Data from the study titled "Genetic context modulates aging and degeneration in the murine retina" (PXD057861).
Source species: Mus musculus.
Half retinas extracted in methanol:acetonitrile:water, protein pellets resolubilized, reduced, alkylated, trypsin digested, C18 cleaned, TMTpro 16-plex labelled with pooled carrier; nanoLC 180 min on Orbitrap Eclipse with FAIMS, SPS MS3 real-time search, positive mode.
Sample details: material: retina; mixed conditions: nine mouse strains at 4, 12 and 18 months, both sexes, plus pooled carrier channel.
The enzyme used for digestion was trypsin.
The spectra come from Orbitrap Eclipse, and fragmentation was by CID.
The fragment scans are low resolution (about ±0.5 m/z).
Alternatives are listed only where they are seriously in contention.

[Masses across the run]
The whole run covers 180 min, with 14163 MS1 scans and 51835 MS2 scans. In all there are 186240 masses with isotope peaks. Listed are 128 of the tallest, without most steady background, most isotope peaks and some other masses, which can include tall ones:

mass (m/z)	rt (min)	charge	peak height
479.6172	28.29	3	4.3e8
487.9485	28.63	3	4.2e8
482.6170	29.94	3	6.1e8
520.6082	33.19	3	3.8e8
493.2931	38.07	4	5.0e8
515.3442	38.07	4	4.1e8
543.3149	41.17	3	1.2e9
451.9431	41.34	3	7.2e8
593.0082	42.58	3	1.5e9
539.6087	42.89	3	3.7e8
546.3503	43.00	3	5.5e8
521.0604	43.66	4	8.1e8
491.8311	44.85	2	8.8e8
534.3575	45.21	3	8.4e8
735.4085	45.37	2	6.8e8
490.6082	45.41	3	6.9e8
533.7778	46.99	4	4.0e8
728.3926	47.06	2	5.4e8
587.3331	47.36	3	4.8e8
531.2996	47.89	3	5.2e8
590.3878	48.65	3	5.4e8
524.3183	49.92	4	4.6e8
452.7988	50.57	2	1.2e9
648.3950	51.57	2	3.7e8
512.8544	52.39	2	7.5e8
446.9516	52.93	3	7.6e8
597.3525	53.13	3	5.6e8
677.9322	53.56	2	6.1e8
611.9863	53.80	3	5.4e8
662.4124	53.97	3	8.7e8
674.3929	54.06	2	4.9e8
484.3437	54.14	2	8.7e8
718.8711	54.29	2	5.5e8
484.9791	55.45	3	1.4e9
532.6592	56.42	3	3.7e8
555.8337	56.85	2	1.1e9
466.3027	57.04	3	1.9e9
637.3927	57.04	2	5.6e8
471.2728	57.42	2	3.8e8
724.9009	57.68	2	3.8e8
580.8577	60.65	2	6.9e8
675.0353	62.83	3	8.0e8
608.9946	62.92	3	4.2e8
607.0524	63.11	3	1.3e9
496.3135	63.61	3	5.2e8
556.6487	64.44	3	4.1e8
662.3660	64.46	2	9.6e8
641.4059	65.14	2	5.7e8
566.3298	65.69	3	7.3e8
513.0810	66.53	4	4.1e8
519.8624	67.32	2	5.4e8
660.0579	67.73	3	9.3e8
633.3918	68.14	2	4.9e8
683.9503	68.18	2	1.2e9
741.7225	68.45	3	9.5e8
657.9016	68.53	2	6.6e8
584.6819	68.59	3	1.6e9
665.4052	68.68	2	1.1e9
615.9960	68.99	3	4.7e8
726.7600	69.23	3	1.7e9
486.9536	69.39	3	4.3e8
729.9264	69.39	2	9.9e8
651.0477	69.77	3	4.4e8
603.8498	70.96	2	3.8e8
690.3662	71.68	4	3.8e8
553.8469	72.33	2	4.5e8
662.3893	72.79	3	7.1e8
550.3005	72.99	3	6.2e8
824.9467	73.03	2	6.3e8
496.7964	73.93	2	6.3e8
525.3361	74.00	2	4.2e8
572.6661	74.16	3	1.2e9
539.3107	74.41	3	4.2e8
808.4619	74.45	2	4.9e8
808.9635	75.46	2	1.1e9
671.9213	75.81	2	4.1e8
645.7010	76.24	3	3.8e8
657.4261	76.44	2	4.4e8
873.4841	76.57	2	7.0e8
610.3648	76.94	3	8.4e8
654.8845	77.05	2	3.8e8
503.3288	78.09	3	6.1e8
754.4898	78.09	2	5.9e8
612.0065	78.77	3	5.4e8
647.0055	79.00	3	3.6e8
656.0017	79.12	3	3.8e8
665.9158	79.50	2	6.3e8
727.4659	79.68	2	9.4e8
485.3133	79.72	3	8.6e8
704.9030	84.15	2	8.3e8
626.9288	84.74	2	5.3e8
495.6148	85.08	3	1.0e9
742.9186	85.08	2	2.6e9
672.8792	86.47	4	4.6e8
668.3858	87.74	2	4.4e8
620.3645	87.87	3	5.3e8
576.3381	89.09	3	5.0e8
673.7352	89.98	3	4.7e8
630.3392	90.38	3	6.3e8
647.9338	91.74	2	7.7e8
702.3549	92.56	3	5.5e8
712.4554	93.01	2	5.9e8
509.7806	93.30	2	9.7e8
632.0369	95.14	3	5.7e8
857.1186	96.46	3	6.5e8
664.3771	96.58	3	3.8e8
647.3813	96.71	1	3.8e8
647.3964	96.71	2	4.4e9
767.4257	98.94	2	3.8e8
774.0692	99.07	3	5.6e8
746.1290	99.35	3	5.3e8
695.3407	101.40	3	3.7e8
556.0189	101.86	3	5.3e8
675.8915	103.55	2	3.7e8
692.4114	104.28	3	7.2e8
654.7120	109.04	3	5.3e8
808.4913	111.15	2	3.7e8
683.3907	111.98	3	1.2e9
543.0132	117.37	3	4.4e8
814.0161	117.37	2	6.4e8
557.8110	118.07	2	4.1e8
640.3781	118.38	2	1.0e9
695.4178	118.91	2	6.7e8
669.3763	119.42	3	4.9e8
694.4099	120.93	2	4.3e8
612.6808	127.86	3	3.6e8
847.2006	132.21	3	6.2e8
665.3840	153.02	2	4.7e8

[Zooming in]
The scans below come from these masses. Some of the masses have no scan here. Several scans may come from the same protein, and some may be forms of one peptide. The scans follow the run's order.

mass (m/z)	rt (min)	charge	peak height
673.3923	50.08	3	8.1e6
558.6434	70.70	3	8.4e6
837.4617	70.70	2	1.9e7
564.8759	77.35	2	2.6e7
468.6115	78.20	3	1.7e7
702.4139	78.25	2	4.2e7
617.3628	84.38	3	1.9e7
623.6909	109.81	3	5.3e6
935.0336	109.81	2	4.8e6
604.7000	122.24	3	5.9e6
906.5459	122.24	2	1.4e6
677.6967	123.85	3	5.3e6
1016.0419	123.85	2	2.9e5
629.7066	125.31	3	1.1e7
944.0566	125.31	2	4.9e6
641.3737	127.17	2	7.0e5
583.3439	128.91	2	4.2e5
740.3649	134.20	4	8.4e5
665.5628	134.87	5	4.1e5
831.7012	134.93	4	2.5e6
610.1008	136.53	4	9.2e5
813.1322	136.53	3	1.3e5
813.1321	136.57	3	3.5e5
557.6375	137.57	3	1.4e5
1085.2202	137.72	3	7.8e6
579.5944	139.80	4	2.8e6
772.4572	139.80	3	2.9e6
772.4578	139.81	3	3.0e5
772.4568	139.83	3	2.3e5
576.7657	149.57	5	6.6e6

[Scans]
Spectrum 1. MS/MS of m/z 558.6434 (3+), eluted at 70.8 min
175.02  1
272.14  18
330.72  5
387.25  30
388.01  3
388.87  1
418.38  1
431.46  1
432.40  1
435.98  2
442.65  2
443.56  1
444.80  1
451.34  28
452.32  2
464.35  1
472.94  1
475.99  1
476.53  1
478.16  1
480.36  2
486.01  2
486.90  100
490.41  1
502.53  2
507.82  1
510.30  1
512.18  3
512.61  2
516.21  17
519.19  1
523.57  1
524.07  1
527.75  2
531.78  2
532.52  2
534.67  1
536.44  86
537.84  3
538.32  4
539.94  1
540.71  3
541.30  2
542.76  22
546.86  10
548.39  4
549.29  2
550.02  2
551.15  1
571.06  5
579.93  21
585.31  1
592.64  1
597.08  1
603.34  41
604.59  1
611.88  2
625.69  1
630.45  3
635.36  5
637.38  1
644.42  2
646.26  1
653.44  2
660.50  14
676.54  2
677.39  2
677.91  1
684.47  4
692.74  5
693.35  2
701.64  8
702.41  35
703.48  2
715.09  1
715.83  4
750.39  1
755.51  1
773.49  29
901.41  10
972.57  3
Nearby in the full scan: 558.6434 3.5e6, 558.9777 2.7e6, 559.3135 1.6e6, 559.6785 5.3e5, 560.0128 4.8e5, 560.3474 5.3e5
Putative peptide: [+304.2071]-LNAGLQAVSEDPR 99%
Protein: Retinol-binding protein 3 (Rbp3, P49194)
Annotated peaks: 272.14 y2; 387.25 y3 or y7++; 451.34 y8++ or b6++; 486.90 b7++; 516.21 y4; 536.44 y10++ or b8++; 579.93 b9++; 603.34 b3 or y5; 635.36 b10-H2O++; 644.42 b10++; 660.50 b4; 773.49 b5; 901.41 y8; 972.57 b7

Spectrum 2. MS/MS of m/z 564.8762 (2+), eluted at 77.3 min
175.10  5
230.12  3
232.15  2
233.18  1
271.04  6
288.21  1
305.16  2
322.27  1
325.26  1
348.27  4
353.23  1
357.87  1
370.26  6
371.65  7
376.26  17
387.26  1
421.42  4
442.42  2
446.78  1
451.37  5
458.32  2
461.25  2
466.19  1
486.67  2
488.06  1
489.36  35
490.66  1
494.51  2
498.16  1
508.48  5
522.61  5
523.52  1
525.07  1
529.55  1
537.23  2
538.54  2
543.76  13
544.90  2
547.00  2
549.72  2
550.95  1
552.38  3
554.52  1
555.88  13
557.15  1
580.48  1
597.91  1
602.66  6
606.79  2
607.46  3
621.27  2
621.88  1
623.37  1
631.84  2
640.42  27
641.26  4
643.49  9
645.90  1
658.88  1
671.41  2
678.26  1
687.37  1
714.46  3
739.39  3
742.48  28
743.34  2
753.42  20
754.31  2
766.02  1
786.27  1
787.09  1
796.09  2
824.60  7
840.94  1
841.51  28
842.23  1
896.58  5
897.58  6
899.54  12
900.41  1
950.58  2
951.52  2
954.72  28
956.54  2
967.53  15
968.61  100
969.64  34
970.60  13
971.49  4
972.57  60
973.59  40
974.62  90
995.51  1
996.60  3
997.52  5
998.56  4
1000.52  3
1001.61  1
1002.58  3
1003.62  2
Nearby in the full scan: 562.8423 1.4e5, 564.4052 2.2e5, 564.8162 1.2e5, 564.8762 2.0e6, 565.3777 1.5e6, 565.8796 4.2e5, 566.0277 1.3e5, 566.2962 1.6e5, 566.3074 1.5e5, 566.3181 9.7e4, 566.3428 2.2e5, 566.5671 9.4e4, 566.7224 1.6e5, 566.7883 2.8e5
Putative peptide: [+304.2071]-ALPGVVLR 99%
Protein: Retinol-binding protein 3 (Rbp3, P49194)
Annotated peaks: 175.10 y1; 348.27 a1; 370.26 y3-NH3; 376.26 b1; 461.25 a2; 489.36 b2; 555.88 prec-H2O++; 640.42 y6; 641.26 y6 isotope; 643.49 b4; 714.46 a5; 742.48 b5; 743.34 b5 isotope; 753.42 y7; 754.31 y7 isotope; 841.51 b6; 954.72 b7

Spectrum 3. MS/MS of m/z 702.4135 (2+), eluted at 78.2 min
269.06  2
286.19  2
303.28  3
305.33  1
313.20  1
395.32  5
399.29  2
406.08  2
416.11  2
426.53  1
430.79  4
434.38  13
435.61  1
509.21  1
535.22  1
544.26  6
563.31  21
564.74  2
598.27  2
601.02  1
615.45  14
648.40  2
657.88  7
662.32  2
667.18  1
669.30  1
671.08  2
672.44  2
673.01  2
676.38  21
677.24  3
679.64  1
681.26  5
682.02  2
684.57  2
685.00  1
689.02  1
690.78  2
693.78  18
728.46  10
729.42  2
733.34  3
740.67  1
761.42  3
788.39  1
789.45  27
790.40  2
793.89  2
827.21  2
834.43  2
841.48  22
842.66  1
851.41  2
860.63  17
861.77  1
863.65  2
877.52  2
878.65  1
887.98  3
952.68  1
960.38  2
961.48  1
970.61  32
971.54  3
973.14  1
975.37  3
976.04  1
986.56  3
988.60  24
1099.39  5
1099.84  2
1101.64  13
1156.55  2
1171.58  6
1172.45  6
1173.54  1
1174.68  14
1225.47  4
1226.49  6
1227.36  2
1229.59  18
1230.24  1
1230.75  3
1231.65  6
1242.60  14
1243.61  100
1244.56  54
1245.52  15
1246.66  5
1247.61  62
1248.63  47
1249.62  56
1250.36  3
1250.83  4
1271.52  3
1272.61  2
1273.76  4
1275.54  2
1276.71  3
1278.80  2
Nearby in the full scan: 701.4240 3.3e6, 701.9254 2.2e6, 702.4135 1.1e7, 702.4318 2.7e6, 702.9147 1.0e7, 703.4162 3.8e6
Putative peptide: [+304.2071]-EELLAQIQR 99%
Protein: Retinol-binding protein 3 (Rbp3, P49194)
Annotated peaks: 286.19 y2-NH3; 303.28 y2; 399.29 y3-NH3; 434.38 b1; 544.26 y4; 563.31 b2; 615.45 y5; 676.38 b3; 677.24 b3 isotope; 728.46 y6; 729.42 y6 isotope; 789.45 b4; 790.40 b4 isotope; 841.48 y7; 842.66 y7 isotope; 860.63 b5; 861.77 b5 isotope; 970.61 y8; 988.60 b6; 1101.64 b7; 1229.59 b8

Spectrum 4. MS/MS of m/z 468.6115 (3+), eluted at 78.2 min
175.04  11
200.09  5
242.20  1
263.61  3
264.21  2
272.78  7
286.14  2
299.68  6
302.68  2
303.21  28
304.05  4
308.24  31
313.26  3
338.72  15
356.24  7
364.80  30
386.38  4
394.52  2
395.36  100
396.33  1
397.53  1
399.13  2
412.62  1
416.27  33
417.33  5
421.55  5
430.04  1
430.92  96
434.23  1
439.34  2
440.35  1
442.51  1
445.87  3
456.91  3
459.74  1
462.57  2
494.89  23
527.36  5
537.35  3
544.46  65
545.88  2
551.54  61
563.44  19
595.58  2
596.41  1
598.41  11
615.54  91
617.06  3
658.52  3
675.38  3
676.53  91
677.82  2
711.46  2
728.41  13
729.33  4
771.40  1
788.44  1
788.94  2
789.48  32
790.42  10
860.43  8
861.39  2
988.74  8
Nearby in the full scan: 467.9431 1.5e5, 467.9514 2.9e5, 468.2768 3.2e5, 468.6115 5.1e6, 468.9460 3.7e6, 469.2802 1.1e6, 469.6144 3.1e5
The same neutral mass as scan 3, in a different charge state and at about the same time. The peaks in common include scan 3's b2, b3, b4, b5, b6, y2, y4 and y6.
Putative peptide: [+304.2071]-EELLAQIQR 99%
Protein: Retinol-binding protein 3 (Rbp3, P49194)
Annotated peaks: 175.04 y1; 272.78 y4++; 286.14 y2-NH3; 303.21 y2; 308.24 y5++; 338.72 b3++; 364.80 y6++; 386.38 b4-H2O++; 395.36 b4++; 416.27 y3; 417.33 y3 isotope; 430.92 b5++; 494.89 b6++; 527.36 y4-NH3; 544.46 y4; 551.54 b7++; 563.44 b2; 598.41 y5-NH3; 615.54 b8++ or y5; 658.52 b3-H2O; 676.53 b3; 728.41 y6; 729.33 y6 isotope; 789.48 b4; 790.42 b4 isotope; 860.43 b5; 861.39 b5 isotope; 988.74 b6

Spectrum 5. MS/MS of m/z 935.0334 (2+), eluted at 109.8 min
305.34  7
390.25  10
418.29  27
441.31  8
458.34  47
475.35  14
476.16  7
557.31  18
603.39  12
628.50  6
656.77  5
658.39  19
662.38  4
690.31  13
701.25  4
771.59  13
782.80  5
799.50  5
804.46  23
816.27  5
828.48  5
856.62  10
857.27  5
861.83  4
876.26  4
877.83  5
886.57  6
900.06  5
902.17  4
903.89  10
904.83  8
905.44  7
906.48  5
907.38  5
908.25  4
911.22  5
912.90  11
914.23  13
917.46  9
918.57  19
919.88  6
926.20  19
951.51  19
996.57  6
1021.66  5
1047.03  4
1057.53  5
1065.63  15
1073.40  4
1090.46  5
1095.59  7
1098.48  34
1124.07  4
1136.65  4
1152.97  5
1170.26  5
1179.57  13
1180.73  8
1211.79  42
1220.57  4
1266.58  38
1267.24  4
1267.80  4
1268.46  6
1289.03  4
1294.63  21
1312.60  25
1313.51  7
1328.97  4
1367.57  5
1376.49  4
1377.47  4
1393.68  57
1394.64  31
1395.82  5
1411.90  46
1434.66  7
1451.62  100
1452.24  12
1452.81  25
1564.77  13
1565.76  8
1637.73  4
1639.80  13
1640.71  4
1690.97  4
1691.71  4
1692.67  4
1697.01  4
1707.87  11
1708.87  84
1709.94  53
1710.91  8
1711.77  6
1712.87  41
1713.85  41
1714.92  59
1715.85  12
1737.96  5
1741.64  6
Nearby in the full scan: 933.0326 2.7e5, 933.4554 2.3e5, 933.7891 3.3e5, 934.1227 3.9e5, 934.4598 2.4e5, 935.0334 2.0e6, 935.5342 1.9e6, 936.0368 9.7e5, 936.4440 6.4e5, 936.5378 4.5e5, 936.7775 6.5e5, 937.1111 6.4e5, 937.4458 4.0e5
Putative peptide: [+304.2071]-IGQSNFFLTVPVSR 99%
Protein: Retinol-binding protein 3 (Rbp3, P49194)
Annotated peaks: 390.25 a1; 418.29 b1; 441.31 y4-NH3; 458.34 y4; 475.35 b2; 557.31 y5; 603.39 b3; 658.39 y6; 662.38 a4; 690.31 b4; 771.59 y7; 804.46 b5; 918.57 y8; 926.20 prec-H2O++; 951.51 b6; 1065.63 y9; 1098.48 b7; 1179.57 y10; 1180.73 y10 isotope; 1211.79 b8; 1266.58 y11; 1294.63 b9-H2O; 1312.60 b9; 1313.51 b9 isotope; 1393.68 b10-H2O; 1411.90 b10; 1434.66 y13-NH3; 1451.62 y13

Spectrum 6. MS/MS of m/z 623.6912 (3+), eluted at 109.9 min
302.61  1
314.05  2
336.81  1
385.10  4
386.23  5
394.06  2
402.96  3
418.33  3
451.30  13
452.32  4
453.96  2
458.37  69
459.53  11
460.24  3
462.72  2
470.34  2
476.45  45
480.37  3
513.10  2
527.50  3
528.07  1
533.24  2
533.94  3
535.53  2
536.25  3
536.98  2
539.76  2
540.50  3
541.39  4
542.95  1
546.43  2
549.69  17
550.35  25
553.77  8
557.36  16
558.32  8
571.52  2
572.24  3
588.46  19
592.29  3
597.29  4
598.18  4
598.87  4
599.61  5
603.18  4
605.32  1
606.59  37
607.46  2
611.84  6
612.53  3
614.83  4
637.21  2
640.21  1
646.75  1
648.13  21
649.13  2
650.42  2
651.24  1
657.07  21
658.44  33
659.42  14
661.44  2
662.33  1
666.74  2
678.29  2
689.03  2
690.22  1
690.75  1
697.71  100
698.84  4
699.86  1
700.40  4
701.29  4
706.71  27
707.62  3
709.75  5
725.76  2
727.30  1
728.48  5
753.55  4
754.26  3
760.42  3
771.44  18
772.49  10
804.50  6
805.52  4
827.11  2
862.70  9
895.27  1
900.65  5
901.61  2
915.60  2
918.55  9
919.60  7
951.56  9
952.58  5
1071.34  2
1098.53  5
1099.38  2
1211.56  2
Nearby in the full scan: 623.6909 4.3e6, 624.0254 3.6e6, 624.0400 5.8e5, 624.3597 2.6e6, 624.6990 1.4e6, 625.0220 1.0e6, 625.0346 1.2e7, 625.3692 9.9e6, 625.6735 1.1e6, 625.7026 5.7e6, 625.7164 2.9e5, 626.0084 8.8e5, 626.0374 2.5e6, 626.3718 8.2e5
The same neutral mass as scan 5, in a different charge state and at about the same time. Recurring here: scan 5's b5, b6, b7, y4, y5, y6, y7 and y8.
Putative peptide: [+304.2071]-IGQSNFFLTVPVSR 99%
Protein: Retinol-binding protein 3 (Rbp3, P49194)
Annotated peaks: 386.23 y7++; 418.33 b1; 458.37 y4; 459.53 y4 isotope; 476.45 b6++; 549.69 b7++; 557.36 y5; 558.32 y5 isotope; 606.59 b8++; 648.13 b9-H2O++; 657.07 b9++; 658.44 y6; 659.42 y6 isotope; 697.71 y12++ or b10-H2O++; 706.71 b10++; 771.44 y7; 772.49 y7 isotope; 804.50 b5; 805.52 b5 isotope; 918.55 y8; 951.56 b6; 952.58 b6 isotope; 1098.53 b7; 1099.38 b7 isotope

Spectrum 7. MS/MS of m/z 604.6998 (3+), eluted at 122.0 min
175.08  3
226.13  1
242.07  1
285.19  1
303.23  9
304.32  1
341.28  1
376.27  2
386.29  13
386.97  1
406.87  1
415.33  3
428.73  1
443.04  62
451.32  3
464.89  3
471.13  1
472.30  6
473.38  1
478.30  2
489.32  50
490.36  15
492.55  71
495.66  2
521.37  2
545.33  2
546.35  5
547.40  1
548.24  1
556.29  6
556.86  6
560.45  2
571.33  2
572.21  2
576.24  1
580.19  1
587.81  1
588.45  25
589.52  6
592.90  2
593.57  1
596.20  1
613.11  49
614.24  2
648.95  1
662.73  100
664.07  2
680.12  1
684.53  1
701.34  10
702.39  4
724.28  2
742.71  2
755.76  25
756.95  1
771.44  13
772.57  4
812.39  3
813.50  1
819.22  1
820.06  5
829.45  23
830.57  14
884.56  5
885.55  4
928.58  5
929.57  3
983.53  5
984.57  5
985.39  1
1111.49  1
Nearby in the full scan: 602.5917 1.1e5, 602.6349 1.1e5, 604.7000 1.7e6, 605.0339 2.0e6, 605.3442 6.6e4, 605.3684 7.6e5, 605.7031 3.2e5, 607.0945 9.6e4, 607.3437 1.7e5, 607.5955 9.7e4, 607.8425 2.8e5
Putative peptide: [+304.2071]-AIGPQLVQLVWQR 99%
Protein: Retinol-binding protein 3 (Rbp3, P49194)
Annotated peaks: 175.08 y1; 303.23 y2; 376.27 b1; 386.29 b5++; 415.33 y6++; 443.04 b6++; 464.89 y7++; 489.32 b2 or y3; 492.55 b7++; 521.37 y8++; 546.35 b3; 547.40 b3 isotope; 556.29 b8++; 588.45 y4; 589.52 y4 isotope; 613.11 b9++; 662.73 b10++ or y11++; 701.34 y5; 702.39 y5 isotope; 755.76 b11++; 771.44 b5; 772.57 b5 isotope; 812.39 y6-NH3; 813.50 y6-NH3 isotope; 829.45 y6; 830.57 y6 isotope; 884.56 b6; 885.55 b6 isotope; 928.58 y7; 929.57 y7 isotope; 983.53 b7

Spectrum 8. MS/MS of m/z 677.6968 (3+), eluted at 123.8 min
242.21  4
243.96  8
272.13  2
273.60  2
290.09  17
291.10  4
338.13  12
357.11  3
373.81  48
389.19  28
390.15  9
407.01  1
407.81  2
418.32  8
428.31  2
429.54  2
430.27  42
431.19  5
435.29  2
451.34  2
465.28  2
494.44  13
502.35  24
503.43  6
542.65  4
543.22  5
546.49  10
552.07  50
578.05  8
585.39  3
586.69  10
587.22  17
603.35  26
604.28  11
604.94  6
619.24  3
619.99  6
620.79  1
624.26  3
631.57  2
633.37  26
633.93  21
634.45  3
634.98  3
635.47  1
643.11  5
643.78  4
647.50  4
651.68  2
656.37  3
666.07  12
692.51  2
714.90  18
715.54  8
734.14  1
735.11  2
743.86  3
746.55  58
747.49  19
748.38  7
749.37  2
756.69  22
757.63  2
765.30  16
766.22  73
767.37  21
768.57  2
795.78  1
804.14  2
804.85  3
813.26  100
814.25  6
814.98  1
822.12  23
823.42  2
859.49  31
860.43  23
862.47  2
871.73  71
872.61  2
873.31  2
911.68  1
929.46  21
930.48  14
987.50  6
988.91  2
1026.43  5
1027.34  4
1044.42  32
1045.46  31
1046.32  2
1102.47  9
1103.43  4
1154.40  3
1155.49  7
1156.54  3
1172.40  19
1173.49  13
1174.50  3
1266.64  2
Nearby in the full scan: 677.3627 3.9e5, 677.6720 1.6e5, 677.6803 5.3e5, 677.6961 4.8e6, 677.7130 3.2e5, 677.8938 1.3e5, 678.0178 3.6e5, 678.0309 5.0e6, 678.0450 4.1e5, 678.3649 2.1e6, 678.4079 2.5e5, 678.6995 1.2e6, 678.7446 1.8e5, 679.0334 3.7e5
Putative peptide: [+304.2071]-LQEALQDYYTLVDR 99%
Protein: Retinol-binding protein 3 (Rbp3, P49194)
Annotated peaks: 290.09 y2; 373.81 b4++; 389.19 y3; 390.15 y3 isotope; 418.32 b1; 430.27 b5++; 494.44 b6++; 502.35 y4; 503.43 y4 isotope; 552.07 b7++; 585.39 y5-H2O; 587.22 y9++; 603.35 y5; 604.28 y5 isotope; 633.37 b8++; 714.90 b9++; 746.55 b4; 747.49 b4 isotope; 765.30 b10++; 766.22 y6; 767.37 y6 isotope; 822.12 b11++; 859.49 b5; 871.73 b12++; 929.46 y7; 930.48 y7 isotope; 987.50 b6; 1026.43 y8-H2O; 1044.42 y8; 1102.47 b7; 1103.43 b7 isotope; 1155.49 y9-NH3; 1156.54 y9-NH3 isotope; 1172.40 y9; 1173.49 y9 isotope

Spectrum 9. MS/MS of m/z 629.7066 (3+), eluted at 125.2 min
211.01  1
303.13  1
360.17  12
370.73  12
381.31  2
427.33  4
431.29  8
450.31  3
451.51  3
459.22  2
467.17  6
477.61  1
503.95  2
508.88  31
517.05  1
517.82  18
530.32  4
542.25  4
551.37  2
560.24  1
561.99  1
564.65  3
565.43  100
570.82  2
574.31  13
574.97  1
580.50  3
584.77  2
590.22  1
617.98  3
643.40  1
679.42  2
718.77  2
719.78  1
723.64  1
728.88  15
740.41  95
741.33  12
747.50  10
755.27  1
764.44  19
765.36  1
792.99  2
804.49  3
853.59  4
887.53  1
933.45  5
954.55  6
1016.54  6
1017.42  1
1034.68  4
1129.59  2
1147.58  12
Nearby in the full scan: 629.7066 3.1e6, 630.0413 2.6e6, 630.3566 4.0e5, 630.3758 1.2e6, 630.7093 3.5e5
Putative peptide: [+304.2071]-VTEIWTLPLVAGQR 99%
Protein: Retinol-binding protein 3 (Rbp3, P49194)
Annotated peaks: 360.17 y3; 370.73 y7++; 427.33 y8++; 431.29 y4; 517.82 b6++; 530.32 y5; 565.43 b7-H2O++; 570.82 y10++; 574.31 b7++; 679.42 b9++; 728.88 b10++; 740.41 y7; 741.33 y7 isotope; 747.50 b4; 764.44 b11++; 853.59 y8; 933.45 b5; 954.55 y9; 1016.54 b6-H2O; 1017.42 b6-H2O isotope; 1034.68 b6; 1147.58 b7

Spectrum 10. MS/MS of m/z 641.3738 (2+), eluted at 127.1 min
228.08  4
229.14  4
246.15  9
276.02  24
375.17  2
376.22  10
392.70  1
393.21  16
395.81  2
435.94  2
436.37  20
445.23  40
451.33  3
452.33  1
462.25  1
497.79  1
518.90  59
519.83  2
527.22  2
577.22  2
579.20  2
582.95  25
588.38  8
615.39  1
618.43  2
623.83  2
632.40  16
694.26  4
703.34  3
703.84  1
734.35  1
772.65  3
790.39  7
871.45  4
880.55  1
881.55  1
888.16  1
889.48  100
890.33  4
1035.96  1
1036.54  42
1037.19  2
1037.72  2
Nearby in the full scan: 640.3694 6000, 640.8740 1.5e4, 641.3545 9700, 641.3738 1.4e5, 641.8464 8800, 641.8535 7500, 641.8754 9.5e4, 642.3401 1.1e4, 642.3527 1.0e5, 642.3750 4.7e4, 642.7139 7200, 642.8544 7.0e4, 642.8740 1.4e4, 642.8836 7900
Putative peptide: [+304.2071]-ALVDSVFQV 99%
Protein: Retinol-binding protein 3 (Rbp3, P49194)
Annotated peaks: 228.08 y2-H2O; 246.15 y2; 376.22 b1; 393.21 y3; 588.38 b3; 632.40 prec-H2O++; 694.26 y6; 703.34 b4; 790.39 b5; 871.45 b6-H2O; 889.48 b6; 890.33 b6 isotope; 1036.54 b7

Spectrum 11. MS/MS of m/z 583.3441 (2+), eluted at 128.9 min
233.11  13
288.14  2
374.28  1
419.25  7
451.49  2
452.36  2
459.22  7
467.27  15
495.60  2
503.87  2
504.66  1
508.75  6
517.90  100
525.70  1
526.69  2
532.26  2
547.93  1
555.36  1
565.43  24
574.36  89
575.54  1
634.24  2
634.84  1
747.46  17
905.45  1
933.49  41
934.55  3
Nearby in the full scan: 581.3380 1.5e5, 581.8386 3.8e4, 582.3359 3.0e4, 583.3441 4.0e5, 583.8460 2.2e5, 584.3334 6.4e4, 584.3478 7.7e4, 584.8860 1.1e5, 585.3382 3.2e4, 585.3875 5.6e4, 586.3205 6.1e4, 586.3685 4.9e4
Against scan 9, this peptide measures about 721.42 Da lighter. Shared peaks include scan 9's b4 and b5. Moved by the same mass: that scan's y9 to 233.11 (y2 here).
Putative peptide: [+304.2071]-VTEIWTL 95%
Protein: Retinol-binding protein 3 (Rbp3, P49194)
Annotated peaks: 233.11 y2; 419.25 y3; 574.36 prec-H2O++; 634.24 b3; 747.46 b4; 933.49 b5; 934.55 b5 isotope

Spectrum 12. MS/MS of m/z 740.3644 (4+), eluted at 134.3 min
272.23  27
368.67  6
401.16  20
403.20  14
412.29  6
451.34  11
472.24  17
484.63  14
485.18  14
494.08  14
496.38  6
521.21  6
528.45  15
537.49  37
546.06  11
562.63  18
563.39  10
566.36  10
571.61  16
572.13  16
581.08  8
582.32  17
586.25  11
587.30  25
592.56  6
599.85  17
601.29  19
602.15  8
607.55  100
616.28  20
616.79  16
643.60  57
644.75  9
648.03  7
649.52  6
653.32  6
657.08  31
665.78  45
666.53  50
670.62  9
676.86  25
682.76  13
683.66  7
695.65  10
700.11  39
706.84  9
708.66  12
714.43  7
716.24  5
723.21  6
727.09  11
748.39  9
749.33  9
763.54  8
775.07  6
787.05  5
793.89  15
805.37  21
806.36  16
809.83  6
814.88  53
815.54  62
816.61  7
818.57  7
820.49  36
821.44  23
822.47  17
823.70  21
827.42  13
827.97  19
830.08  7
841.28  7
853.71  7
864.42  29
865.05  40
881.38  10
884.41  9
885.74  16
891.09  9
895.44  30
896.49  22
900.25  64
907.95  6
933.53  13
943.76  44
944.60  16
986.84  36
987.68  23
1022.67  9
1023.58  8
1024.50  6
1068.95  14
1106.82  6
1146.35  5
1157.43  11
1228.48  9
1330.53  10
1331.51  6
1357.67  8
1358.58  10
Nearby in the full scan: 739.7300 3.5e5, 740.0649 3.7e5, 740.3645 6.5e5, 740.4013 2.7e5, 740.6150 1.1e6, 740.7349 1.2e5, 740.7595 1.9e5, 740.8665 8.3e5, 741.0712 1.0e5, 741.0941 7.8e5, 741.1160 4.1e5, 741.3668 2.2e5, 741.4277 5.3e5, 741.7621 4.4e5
Putative peptide: [+304.2071]-YNPGSYSSAVPLLC[+57.0215]SYFFEAEPR 99%
Protein: Retinol-binding protein 3 (Rbp3, P49194)
Annotated peaks: 272.23 y2; 401.16 y3; 472.24 y4; 537.49 b7++; 582.32 b2; 601.29 y5; 602.15 y5 isotope; 714.43 b11++; 748.39 y6; 814.88 y13++; 818.57 b13-H2O++; 823.70 b5; 864.42 y14++; 895.44 y7; 896.49 y7 isotope; 900.25 y15++; 943.76 y16++; 986.84 b6 or y17++; 1068.95 y18++

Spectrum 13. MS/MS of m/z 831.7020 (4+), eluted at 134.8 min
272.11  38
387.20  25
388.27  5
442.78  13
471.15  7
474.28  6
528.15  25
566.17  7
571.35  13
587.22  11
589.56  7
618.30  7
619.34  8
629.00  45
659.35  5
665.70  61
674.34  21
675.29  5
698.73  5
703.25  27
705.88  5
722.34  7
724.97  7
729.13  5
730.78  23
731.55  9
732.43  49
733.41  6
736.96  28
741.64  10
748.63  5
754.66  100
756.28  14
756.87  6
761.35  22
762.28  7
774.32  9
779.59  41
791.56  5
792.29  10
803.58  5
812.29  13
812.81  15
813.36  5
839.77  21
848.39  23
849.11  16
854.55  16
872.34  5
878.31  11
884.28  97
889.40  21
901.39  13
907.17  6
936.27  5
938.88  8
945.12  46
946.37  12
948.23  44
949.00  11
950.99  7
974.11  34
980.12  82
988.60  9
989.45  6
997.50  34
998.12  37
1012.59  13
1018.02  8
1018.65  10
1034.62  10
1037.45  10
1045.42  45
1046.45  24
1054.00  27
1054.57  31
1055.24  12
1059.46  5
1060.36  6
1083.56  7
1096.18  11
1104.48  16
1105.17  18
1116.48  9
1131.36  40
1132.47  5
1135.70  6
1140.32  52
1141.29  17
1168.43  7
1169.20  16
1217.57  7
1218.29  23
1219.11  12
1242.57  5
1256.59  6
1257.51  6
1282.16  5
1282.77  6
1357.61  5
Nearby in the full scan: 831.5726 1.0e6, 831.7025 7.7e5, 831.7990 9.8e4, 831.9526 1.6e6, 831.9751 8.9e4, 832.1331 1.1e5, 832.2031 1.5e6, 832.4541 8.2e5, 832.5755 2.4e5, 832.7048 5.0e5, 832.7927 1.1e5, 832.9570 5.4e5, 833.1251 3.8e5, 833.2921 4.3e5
Putative peptide: [+304.2071]-SHEILGISDPQTLAQVLTAGVQSSLSDPR 99%
Protein: Retinol-binding protein 3 (Rbp3, P49194)
Annotated peaks: 272.11 y2; 387.20 y3; 388.27 y3 isotope; 442.78 b5++; 474.28 y4; 571.35 b8++; 587.22 y5; 629.00 b9++; 674.34 y6; 675.29 y6 isotope; 741.64 b11++; 761.35 y7; 762.28 y7 isotope; 779.59 y15++; 848.39 b13++; 872.34 y8-NH3; 884.28 b14++ or b5; 889.40 y8; 948.23 b15++; 988.60 y9 or b16-H2O++; 997.50 b16++; 1034.62 y20++; 1045.42 y10; 1046.45 y10 isotope; 1054.00 b17++; 1054.57 b7; 1104.48 b18++; 1116.48 y11; 1131.36 b19-H2O++; 1135.70 y22++; 1140.32 b19++; 1217.57 y12; 1218.29 b21++; 1256.59 b9; 1257.51 b9 isotope; 1282.16 b22++

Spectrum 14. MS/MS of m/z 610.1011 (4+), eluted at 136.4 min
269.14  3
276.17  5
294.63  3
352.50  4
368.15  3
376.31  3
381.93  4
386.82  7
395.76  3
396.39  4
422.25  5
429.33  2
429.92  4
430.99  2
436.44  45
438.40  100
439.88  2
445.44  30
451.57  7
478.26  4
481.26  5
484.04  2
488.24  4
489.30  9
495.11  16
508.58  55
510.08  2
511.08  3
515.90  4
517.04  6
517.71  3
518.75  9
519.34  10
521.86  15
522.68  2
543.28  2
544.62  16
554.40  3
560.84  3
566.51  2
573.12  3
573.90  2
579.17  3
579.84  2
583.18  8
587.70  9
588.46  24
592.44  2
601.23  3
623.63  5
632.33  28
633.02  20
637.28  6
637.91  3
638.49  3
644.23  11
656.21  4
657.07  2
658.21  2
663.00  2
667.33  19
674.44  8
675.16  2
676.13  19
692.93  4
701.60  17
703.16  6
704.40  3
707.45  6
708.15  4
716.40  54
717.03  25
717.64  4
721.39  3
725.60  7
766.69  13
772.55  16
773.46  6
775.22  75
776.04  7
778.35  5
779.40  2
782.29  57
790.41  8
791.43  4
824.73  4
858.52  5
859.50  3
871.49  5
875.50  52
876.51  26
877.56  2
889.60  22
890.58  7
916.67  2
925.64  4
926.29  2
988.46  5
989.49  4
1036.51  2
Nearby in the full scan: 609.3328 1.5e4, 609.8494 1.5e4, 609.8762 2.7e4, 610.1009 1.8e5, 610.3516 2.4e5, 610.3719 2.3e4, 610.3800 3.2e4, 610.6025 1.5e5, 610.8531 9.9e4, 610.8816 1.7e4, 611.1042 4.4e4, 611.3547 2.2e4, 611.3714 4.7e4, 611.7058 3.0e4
Compared with scan 10, the neutral mass is about 1155.64 Da heavier. Shared peaks include that scan's b1, b3, b5 and b6.
Putative peptide: [+304.2071]-ALVDSVFQVSVLPGNVGYLR 99%
Protein: Retinol-binding protein 3 (Rbp3, P49194)
Annotated peaks: 376.31 b1; 438.40 y8++; 445.44 b6++; 489.30 b2; 495.11 y9++; 508.58 y4; 544.62 y10++; 583.18 b8++; 587.70 y11++; 588.46 b3; 676.13 b10++; 701.60 y13++; 716.40 b11-H2O++; 721.39 y6; 772.55 b5-H2O; 773.46 b5-H2O isotope; 775.22 y14++; 782.29 b12++; 790.41 b5; 791.43 b5 isotope; 875.50 y8; 876.51 y8 isotope; 889.60 b6; 890.58 b6 isotope

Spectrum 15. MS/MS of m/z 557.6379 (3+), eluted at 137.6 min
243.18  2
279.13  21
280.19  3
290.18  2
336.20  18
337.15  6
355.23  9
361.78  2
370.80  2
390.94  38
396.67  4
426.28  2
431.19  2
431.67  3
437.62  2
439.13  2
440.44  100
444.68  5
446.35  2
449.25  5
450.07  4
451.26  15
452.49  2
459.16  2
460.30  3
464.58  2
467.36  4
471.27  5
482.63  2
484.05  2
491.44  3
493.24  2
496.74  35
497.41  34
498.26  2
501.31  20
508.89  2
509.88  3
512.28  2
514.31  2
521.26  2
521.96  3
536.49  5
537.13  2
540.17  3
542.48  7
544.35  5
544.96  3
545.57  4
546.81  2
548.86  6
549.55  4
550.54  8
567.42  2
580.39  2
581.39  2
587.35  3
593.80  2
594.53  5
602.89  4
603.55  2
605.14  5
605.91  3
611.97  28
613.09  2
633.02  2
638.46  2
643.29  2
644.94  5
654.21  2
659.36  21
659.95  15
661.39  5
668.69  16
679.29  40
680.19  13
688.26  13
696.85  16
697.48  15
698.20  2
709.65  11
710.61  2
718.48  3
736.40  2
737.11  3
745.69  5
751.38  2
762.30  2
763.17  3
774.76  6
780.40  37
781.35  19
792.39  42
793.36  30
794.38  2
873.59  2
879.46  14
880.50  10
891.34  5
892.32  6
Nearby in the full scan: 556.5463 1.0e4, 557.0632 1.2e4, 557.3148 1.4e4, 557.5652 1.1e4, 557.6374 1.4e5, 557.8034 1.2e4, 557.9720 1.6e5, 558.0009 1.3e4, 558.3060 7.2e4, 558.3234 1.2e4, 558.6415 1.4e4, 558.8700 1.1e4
Putative peptide: [+304.2071]-FADAAVLETLGPY 99%
Protein: Retinol-binding protein 3 (Rbp3, P49194)
Annotated peaks: 279.13 y2; 336.20 y3; 355.23 b4++; 390.94 b5++; 440.44 b6++; 449.25 y4; 496.74 b7++; 611.97 b9++; 659.36 b10-H2O++; 668.69 b10++; 679.29 y6; 680.19 y6 isotope; 696.85 b11++; 780.40 b5; 781.35 b5 isotope; 792.39 y7; 879.46 b6; 880.50 b6 isotope

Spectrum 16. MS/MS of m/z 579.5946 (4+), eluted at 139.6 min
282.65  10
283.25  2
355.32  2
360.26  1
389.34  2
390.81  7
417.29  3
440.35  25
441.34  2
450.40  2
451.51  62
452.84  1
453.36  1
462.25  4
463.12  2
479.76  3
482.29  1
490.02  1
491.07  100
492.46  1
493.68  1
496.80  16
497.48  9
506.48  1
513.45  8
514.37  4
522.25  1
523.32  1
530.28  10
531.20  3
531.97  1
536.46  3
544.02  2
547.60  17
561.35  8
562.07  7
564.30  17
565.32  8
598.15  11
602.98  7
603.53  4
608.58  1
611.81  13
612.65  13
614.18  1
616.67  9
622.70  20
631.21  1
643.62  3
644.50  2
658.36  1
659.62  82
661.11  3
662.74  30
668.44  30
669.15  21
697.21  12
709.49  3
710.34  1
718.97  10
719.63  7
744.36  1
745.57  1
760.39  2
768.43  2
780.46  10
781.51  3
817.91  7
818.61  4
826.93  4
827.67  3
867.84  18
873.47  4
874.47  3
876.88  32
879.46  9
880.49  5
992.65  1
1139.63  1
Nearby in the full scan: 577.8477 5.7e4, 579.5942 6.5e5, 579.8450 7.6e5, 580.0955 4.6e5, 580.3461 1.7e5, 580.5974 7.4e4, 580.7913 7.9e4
Against scan 15, the neutral mass is about 644.46 Da heavier. Shared peaks include that scan's b5, b6, b6++, b7++, b9++, b10++ and b11++.
Putative peptide: [+304.2071]-FADAAVLETLGPYVLK[+304.2071] 99%
Protein: Retinol-binding protein 3 (Rbp3, P49194)
Annotated peaks: 282.65 y2++; 440.35 b6++; 451.51 y1; 462.25 y5++; 491.07 y6++; 496.80 b7++; 547.60 y7++; 561.35 b8++; 564.30 y2; 565.32 y2 isotope; 598.15 y8++; 602.98 b9-H2O++; 611.81 b9++; 659.62 b10-H2O++; 662.74 y9++; 668.44 b10++; 697.21 b11++; 709.49 b4; 710.34 b4 isotope; 718.97 y10++; 780.46 b5; 781.51 b5 isotope; 817.91 b13-H2O++; 826.93 b13++; 876.88 b14++; 879.46 b6; 880.49 b6 isotope

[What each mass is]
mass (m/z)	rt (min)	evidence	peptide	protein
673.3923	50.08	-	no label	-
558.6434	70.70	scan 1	[+304.2071]-LNAGLQAVSEDPR	Rbp3
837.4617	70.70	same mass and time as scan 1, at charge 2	[+304.2071]-LNAGLQAVSEDPR	Rbp3
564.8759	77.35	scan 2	[+304.2071]-ALPGVVLR	Rbp3
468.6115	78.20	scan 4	[+304.2071]-EELLAQIQR	Rbp3
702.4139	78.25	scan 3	[+304.2071]-EELLAQIQR	Rbp3
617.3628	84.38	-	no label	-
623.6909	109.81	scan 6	[+304.2071]-IGQSNFFLTVPVSR	Rbp3
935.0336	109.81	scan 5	[+304.2071]-IGQSNFFLTVPVSR	Rbp3
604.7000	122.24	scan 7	[+304.2071]-AIGPQLVQLVWQR	Rbp3
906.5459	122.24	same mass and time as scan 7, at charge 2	[+304.2071]-AIGPQLVQLVWQR	Rbp3
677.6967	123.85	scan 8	[+304.2071]-LQEALQDYYTLVDR	Rbp3
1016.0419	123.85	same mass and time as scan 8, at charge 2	[+304.2071]-LQEALQDYYTLVDR	Rbp3
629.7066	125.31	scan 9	[+304.2071]-VTEIWTLPLVAGQR	Rbp3
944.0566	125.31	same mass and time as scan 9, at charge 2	[+304.2071]-VTEIWTLPLVAGQR	Rbp3
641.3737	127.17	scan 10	[+304.2071]-ALVDSVFQV	Rbp3
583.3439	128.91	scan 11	[+304.2071]-VTEIWTL	Rbp3
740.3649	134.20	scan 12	[+304.2071]-YNPGSYSSAVPLLC[+57.0215]SYFFEAEPR	Rbp3
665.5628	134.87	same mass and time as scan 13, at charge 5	[+304.2071]-SHEILGISDPQTLAQVLTAGVQSSLSDPR	Rbp3
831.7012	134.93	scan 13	[+304.2071]-SHEILGISDPQTLAQVLTAGVQSSLSDPR	Rbp3
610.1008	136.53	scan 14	[+304.2071]-ALVDSVFQVSVLPGNVGYLR	Rbp3
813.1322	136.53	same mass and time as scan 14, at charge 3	[+304.2071]-ALVDSVFQVSVLPGNVGYLR	Rbp3
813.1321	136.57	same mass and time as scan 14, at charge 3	[+304.2071]-ALVDSVFQVSVLPGNVGYLR	Rbp3
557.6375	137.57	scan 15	[+304.2071]-FADAAVLETLGPY	Rbp3
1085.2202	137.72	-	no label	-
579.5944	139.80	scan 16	[+304.2071]-FADAAVLETLGPYVLK[+304.2071]	Rbp3
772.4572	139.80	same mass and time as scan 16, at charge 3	[+304.2071]-FADAAVLETLGPYVLK[+304.2071]	Rbp3
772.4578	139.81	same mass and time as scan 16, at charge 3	[+304.2071]-FADAAVLETLGPYVLK[+304.2071]	Rbp3
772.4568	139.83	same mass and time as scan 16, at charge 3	[+304.2071]-FADAAVLETLGPYVLK[+304.2071]	Rbp3
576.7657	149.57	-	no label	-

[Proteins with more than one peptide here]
- Scans 1, 2, 3, 4, 5, 6, 7, 8, 9, 10, 11, 12, 13, 14, 15 and 16: 14 peptides of Retinol-binding protein 3 (Rbp3, P49194). These scans cover residues 58-86, 111-119, 271-284, 325-346, 372-384, 422-441, 445-460, 757-769, 782-804 and 818-831 of its 1234 residues.